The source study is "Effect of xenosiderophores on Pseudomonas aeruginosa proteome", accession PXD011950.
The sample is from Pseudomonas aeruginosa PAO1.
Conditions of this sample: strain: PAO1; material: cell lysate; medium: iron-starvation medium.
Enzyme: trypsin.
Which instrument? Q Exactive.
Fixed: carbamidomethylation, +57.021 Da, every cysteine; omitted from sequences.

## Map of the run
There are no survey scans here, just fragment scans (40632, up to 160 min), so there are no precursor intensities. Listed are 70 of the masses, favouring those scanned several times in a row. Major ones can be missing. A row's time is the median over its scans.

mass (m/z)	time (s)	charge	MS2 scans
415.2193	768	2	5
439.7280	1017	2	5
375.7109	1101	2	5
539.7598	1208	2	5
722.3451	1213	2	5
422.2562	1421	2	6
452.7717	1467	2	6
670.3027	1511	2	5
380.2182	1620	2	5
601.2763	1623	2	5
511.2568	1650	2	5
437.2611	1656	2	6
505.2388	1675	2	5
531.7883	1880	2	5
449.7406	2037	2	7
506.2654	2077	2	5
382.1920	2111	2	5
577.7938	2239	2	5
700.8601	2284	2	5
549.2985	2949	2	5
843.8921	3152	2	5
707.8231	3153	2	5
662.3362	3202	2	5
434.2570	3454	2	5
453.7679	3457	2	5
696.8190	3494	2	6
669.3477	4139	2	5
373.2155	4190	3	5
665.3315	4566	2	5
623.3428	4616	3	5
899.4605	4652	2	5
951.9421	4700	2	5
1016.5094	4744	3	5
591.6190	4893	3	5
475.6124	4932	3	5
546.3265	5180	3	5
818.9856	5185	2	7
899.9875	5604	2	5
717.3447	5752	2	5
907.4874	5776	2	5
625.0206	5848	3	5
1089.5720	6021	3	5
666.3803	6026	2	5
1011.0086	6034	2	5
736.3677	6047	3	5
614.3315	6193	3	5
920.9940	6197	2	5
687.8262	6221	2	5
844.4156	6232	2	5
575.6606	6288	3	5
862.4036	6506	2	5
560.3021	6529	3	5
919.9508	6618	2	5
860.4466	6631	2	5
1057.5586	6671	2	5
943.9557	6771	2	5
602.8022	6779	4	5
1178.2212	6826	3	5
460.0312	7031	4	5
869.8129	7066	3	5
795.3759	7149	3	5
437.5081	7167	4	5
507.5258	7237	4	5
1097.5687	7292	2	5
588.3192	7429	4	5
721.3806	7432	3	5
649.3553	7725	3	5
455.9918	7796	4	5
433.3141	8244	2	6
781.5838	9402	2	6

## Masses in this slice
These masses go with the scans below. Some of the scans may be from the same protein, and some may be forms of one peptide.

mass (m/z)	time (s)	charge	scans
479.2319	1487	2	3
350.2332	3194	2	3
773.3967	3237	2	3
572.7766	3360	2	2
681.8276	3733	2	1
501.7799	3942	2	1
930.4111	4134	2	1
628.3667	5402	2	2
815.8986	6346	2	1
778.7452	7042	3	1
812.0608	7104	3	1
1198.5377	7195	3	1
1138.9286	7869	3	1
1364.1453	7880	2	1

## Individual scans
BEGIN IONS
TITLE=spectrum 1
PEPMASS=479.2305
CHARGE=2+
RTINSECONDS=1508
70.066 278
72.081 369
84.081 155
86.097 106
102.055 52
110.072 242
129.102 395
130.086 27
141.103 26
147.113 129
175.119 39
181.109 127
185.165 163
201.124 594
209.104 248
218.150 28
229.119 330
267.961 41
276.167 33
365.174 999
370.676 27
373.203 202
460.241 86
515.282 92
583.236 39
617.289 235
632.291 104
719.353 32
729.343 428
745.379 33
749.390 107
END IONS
Proposed sequence: VEPGDSPEK - 99%
From: Large ribosomal subunit assembly factor BipA (typA, Q9HU67)
Peak assignments:
70.066 → Imm-P
72.081 → Imm-V
84.081 → Imm-K-NH3
102.055 → Imm-E
129.102 → y1-H2O
130.086 → y1-NH3
147.113 → y1
201.124 → a2
229.119 → b2
365.174 → y7^2
460.241 → y4
583.236 → int. PGDSPE
632.291 → y6
729.343 → y7

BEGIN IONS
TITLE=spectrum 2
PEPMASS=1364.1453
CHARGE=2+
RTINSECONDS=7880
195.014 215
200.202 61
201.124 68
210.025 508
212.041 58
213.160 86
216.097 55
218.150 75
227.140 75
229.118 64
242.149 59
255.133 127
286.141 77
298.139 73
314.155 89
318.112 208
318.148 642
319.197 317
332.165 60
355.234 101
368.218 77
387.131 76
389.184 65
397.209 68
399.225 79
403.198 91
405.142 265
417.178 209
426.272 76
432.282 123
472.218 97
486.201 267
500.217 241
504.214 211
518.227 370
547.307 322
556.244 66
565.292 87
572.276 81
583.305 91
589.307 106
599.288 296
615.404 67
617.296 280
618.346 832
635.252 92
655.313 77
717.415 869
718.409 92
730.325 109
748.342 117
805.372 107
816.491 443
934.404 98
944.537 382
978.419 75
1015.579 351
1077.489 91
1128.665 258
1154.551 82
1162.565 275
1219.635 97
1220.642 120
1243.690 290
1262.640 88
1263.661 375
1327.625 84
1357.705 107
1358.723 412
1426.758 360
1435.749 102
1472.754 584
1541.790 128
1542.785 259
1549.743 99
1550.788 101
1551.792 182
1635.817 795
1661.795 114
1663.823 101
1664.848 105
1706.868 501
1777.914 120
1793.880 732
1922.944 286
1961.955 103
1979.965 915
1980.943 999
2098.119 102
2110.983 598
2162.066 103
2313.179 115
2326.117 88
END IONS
Proposed sequence: LSMADVMGESAYNDDLAQVVADLTAK - 99%
From: Arginine--tRNA ligase (argS, Q9HUC8)
Peak assignments:
201.124 → b2
218.150 → y2
229.118 → int. DL
286.141 → int. ADV
314.155 → b3-H2O
318.112 → int. MAD
319.197 → y3
332.165 → b3
399.225 → int. VADL
403.198 → b4
405.142 → int. SMAD
417.178 → int. MADV
432.282 → y4
500.217 → b5-H2O
518.227 → b5
547.307 → y5
599.288 → b6-H2O
617.296 → b6
618.346 → y6
717.415 → y7
730.325 → b7-H2O
748.342 → b7
805.372 → b8
816.491 → y8
934.404 → b9
944.537 → y9
1015.579 → y10
1128.665 → y11
1154.551 → y22-NH3^2
1243.690 → y12
1358.723 → y13
1472.754 → y14
1635.817 → y15
1706.868 → y16
1793.880 → y17
1922.944 → y18
1961.955 → y19-H2O
1979.965 → y19
2110.983 → y20

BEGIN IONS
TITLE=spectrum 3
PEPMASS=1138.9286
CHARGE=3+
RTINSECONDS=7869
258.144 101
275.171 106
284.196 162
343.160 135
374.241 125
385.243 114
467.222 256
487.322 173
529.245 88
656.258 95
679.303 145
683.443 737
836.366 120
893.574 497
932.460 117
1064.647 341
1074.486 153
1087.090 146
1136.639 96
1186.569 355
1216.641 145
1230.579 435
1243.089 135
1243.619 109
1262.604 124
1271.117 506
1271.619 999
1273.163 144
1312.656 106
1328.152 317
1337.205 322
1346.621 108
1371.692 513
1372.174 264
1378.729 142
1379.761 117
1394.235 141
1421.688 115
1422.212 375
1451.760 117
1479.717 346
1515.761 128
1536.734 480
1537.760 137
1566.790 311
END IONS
Proposed sequence: GLLTEDNGALCVFLEEFKNAEGNPLPVIVQK - 90%
From: Arginine--tRNA ligase (argS, Q9HUC8)
Peak assignments:
258.144 → y2-NH3
275.171 → y2
284.196 → b3
374.241 → y3
385.243 → b4
487.322 → y4
683.443 → y6
893.574 → y8
1064.647 → y10
1515.761 → y27^2

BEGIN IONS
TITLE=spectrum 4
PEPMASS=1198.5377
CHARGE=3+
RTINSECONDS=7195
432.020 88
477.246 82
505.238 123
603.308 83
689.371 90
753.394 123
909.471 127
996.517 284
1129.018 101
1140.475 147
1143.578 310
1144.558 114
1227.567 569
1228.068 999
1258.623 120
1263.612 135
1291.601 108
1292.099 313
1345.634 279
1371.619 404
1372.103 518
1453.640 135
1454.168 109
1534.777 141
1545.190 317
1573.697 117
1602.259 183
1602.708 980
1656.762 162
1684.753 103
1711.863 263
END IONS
Proposed sequence: GGLYGGPSYCGAPTSQRNDYFSDFSGVYSQISR - 90%
From: Lysyl endopeptidase (prpL, Q9HWK6)
Peak assignments:
477.246 → a6
505.238 → b6
753.394 → y6
909.471 → y8
996.517 → y9
1140.475 → b12
1143.578 → y10
1227.567 → y21^2
1228.068 → y21^2 isotope
1258.623 → y11
1291.601 → y23^2
1292.099 → y23^2 isotope
1345.634 → y12
1371.619 → y24^2
1545.190 → y27^2
1573.697 → y28^2

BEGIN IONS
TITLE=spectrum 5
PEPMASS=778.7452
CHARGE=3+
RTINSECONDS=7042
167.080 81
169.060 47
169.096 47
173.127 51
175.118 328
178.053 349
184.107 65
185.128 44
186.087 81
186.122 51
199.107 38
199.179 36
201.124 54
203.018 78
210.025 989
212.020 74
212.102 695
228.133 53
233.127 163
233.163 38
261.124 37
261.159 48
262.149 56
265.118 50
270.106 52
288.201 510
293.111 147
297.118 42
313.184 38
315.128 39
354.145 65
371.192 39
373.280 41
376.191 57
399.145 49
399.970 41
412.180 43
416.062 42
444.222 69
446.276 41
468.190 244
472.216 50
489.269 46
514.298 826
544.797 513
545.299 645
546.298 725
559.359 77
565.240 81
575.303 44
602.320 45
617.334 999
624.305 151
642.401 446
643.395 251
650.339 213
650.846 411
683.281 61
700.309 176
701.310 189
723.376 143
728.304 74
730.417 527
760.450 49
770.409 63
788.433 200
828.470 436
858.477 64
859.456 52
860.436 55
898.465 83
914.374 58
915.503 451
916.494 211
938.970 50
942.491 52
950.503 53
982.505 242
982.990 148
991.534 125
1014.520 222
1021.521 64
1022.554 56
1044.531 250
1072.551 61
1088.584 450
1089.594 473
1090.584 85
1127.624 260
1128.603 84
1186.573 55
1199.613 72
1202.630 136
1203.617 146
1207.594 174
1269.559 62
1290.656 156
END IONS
Proposed sequence: GKLFLGPGDEIYEGQLAGINSR - 99%
From: Large ribosomal subunit assembly factor BipA (typA, Q9HU67)
Peak assignments:
169.096 → b2-NH3
175.118 → y1
186.122 → b2
212.102 → int. GPG
262.149 → y2
270.106 → int. PGD
297.118 → int. EGQ-H2O
313.184 → int. QLA
315.128 → int. EGQ
376.191 → y3
446.276 → b4
489.269 → y4
546.298 → y5
559.359 → b5
617.334 → y6
730.417 → y7
858.477 → y8
859.456 → b16^2
898.465 → y9-NH3
915.503 → y9
1014.520 → b10
1044.531 → y10
1127.624 → b11
1207.594 → y11
1290.656 → b12

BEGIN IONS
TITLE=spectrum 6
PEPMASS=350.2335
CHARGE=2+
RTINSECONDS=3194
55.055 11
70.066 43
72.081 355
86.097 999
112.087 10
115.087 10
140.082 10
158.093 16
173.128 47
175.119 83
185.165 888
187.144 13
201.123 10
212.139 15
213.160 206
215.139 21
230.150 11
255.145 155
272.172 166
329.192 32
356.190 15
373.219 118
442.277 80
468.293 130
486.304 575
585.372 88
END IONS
Proposed sequence: not identified

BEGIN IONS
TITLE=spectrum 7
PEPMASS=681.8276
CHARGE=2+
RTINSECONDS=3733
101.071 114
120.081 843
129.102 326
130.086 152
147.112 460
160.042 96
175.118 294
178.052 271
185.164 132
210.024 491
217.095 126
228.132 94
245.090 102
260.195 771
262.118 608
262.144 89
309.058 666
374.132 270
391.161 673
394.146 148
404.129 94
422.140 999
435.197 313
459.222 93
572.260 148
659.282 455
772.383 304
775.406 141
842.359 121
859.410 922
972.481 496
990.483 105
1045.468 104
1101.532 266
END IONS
Proposed sequence: FNEISLSHCQK - 99%
From: Arginine--tRNA ligase (argS, Q9HUC8)
Peak assignments:
101.071 → Imm-Q
120.081 → Imm-F
129.102 → y1-H2O
130.086 → y1-NH3
147.112 → y1
245.090 → b2-NH3
262.118 → b2
374.132 → b3-NH3
391.161 → b3
435.197 → y3
572.260 → y4
659.282 → y5
772.383 → y6
859.410 → y7
972.481 → y8
1101.532 → y9

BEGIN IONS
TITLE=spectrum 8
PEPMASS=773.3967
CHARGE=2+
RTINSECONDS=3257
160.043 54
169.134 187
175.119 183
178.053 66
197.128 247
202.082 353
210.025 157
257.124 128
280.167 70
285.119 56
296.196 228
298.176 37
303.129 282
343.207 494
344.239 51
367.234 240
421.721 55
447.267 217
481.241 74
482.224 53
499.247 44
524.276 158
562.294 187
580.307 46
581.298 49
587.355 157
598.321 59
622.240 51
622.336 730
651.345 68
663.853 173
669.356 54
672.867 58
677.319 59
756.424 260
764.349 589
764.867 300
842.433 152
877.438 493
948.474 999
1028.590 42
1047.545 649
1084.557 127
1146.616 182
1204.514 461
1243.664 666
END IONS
Proposed sequence: SNTPVVAISDDGSKR - 99%
From: Large ribosomal subunit assembly factor BipA (typA, Q9HU67)
Peak assignments:
169.134 → int. PV-CO
175.119 → y1
197.128 → int. PV
202.082 → b2
280.167 → int. TPV-H2O
285.119 → b3-H2O
296.196 → int. PVV
298.176 → int. TPV
303.129 → b3
367.234 → int. PVVA
447.267 → y4
481.241 → b5-H2O
482.224 → b5-NH3
499.247 → b5
524.276 → y10^2
562.294 → y5
580.307 → b6-H2O
581.298 → b6-NH3
598.321 → b6
622.336 → y12^2
651.345 → b7-H2O
663.853 → y13-H2O^2
669.356 → b7
672.867 → y13^2
677.319 → y6
764.349 → y7
877.438 → y8
948.474 → y9
1047.545 → y10
1146.616 → y11
1243.664 → y12

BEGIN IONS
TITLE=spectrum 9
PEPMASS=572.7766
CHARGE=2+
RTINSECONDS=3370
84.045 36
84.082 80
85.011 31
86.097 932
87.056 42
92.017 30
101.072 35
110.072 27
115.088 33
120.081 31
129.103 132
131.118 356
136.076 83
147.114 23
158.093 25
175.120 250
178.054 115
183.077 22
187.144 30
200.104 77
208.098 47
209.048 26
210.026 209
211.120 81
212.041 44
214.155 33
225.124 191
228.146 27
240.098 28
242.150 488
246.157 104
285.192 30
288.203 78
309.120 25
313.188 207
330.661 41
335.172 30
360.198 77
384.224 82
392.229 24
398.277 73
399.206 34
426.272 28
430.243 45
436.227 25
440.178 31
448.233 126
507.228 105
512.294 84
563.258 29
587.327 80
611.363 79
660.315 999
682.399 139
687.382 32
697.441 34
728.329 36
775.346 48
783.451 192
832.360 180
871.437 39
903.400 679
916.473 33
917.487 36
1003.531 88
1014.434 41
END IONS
Proposed sequence: LQAGDPDCLR - 99%
From: Arginine--tRNA ligase (argS, Q9HUC8)
Peak assignments:
84.045 → Imm-Q-NH3
86.097 → Imm-L/I
101.072 → Imm-Q
158.093 → y1-NH3
175.120 → y1
214.155 → a2
225.124 → b2-NH3
242.150 → b2
285.192 → a3
288.203 → y2
313.188 → b3
330.661 → y5^2
448.233 → y3
507.228 → y9-H2O^2
563.258 → y4
660.315 → y5
775.346 → y6
832.360 → y7
903.400 → y8
1014.434 → y9-NH3
Another precursor seems to contribute: AAGYTAVISHR (2+, m/z 573.31): b3 200.104, y4 512.294, y5 611.363, y6 682.399, y7 783.451, y9 1003.531

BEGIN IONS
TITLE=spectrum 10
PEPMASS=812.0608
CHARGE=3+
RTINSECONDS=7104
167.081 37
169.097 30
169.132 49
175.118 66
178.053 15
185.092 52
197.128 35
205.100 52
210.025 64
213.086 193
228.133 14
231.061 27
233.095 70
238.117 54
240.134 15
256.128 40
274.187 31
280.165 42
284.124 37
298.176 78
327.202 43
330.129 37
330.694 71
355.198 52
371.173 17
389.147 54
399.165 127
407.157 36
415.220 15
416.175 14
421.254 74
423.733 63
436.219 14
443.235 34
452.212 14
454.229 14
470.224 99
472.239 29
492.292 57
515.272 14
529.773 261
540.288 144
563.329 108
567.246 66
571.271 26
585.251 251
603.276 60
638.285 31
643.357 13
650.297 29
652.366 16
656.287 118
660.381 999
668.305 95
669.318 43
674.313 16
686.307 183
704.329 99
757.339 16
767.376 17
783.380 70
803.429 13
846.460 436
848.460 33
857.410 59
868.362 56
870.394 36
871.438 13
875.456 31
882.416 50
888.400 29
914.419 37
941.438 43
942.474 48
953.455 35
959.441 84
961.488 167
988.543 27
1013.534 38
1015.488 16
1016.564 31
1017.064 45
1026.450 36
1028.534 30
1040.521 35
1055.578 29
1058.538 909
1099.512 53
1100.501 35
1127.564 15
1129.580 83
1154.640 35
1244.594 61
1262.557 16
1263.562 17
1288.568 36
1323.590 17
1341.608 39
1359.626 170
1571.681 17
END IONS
Proposed sequence: none found

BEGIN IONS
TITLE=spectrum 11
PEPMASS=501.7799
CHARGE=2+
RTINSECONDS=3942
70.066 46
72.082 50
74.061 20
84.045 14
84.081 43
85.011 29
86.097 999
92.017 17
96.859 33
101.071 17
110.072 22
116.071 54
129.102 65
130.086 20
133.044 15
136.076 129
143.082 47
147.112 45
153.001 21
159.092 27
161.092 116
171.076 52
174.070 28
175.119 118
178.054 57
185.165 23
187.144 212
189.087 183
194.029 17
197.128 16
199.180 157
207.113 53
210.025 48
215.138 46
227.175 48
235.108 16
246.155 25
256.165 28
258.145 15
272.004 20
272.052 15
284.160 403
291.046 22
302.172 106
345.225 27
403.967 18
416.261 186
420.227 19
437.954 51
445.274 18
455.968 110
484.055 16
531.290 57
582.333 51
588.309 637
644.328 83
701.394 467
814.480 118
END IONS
Proposed sequence: STIIGDAVAR - 90%
From: Arginine--tRNA ligase (argS, Q9HUC8)
Peak assignments:
72.082 → Imm-V
74.061 → Imm-T
86.097 → Imm-L/I
161.092 → a2
171.076 → b2-H2O
175.119 → y1
187.144 → int. TI-CO
189.087 → b2
197.128 → int. TI-H2O
199.180 → int. II-CO
215.138 → int. TI
227.175 → int. II
246.155 → y2
284.160 → b3-H2O
302.172 → b3
345.225 → y3
416.261 → y4
531.290 → y5
588.309 → y6
701.394 → y7
814.480 → y8

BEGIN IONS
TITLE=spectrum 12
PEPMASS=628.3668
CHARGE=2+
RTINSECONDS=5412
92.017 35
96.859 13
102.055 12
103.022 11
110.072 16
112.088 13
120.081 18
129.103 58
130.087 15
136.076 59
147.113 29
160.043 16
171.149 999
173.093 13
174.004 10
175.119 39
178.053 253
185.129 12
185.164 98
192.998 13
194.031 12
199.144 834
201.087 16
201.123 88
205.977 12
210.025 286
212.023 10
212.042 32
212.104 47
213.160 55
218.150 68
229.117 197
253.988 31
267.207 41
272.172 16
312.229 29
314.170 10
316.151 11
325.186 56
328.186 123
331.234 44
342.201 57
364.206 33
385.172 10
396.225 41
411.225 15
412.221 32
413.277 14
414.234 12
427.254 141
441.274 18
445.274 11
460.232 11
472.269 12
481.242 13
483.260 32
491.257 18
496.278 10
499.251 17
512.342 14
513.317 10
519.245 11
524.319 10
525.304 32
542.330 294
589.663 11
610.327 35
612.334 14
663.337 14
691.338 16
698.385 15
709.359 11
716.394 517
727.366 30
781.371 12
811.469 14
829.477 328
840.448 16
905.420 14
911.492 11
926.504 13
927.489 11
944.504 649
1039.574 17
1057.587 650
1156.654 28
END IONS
Proposed sequence: VVIDLSSPNLAK - 99%
From: Arginine--tRNA ligase (argS, Q9HUC8)
Peak assignments:
129.103 → y1-H2O
130.087 → y1-NH3
147.113 → y1
171.149 → a2
185.129 → int. LA
185.164 → int. VI-CO
199.144 → b2
201.123 → y2-NH3
212.104 → int. PN
213.160 → int. VI
218.150 → y2
229.117 → int. ID
312.229 → b3
316.151 → int. DLS
325.186 → int. PNL
328.186 → int. VID
331.234 → y3
342.201 → int. IDL
396.225 → int. PNLA
412.221 → int. SPNL
427.254 → b4
445.274 → y4
525.304 → y5-NH3
542.330 → y5
612.334 → y6-NH3
698.385 → y7-H2O
716.394 → y7
829.477 → y8
944.504 → y9
1039.574 → y10-H2O
1057.587 → y10
1156.654 → y11

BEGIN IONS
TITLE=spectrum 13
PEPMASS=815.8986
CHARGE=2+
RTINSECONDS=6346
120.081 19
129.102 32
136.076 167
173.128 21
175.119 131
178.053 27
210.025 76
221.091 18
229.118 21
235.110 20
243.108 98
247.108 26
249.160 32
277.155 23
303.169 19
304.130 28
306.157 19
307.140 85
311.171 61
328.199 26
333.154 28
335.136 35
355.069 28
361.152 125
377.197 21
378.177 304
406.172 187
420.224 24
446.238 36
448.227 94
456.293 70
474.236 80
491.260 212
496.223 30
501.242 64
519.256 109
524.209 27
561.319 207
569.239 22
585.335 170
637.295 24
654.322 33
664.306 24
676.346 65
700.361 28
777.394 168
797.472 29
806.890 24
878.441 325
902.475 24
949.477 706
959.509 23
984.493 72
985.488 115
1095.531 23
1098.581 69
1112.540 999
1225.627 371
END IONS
Proposed sequence: AGGGYLYATTDLAAMR - 99%
From: Arginine--tRNA ligase (argS, Q9HUC8)
Peak assignments:
136.076 → Imm-Y
175.119 → y1
221.091 → int. GY
229.118 → int. DL
235.110 → int. YA
243.108 → b4
249.160 → int. YL-CO
277.155 → int. YL
306.157 → y2
335.136 → int. GGGY
377.197 → y3
378.177 → a5
406.172 → b5
491.260 → a6
501.242 → b6-H2O
519.256 → b6
561.319 → y5
664.306 → b7-H2O
676.346 → y6
777.394 → y7
806.890 → precursor-H2O^2
878.441 → y8
949.477 → y9
1112.540 → y10
1225.627 → y11

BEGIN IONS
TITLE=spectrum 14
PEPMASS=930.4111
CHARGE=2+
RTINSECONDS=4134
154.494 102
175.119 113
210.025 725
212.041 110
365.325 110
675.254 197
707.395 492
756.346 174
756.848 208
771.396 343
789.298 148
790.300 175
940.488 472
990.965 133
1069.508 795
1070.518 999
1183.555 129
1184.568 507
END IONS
Proposed sequence: no confident match

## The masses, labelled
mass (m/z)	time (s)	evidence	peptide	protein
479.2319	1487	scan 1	VEPGDSPEK	typA
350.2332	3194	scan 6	unknown	-
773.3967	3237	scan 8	SNTPVVAISDDGSKR	typA
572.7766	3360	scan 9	LQAGDPDCLR	argS
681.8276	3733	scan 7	FNEISLSHCQK	argS
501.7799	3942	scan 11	STIIGDAVAR	argS
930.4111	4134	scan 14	unknown	-
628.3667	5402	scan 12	VVIDLSSPNLAK	argS
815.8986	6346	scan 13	AGGGYLYATTDLAAMR	argS
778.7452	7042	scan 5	GKLFLGPGDEIYEGQLAGINSR	typA
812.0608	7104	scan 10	unknown	-
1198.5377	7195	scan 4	GGLYGGPSYCGAPTSQRNDYFSDFSGVYSQISR	prpL
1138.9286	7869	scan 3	GLLTEDNGALCVFLEEFKNAEGNPLPVIVQK	argS
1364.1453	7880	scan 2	LSMADVMGESAYNDDLAQVVADLTAK	argS

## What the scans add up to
- Scans 1, 5 and 8: 3 peptides of Large ribosomal subunit assembly factor BipA (typA, Q9HU67). These scans cover residues 233-247, 347-355 and 508-529 of its 605 residues.
- Scans 2, 3, 7, 9, 11, 12 and 13: 7 peptides of Arginine--tRNA ligase (argS, Q9HUC8). These scans cover residues 120-131, 140-149, 220-229, 234-244 and 253-325 of its 587 residues.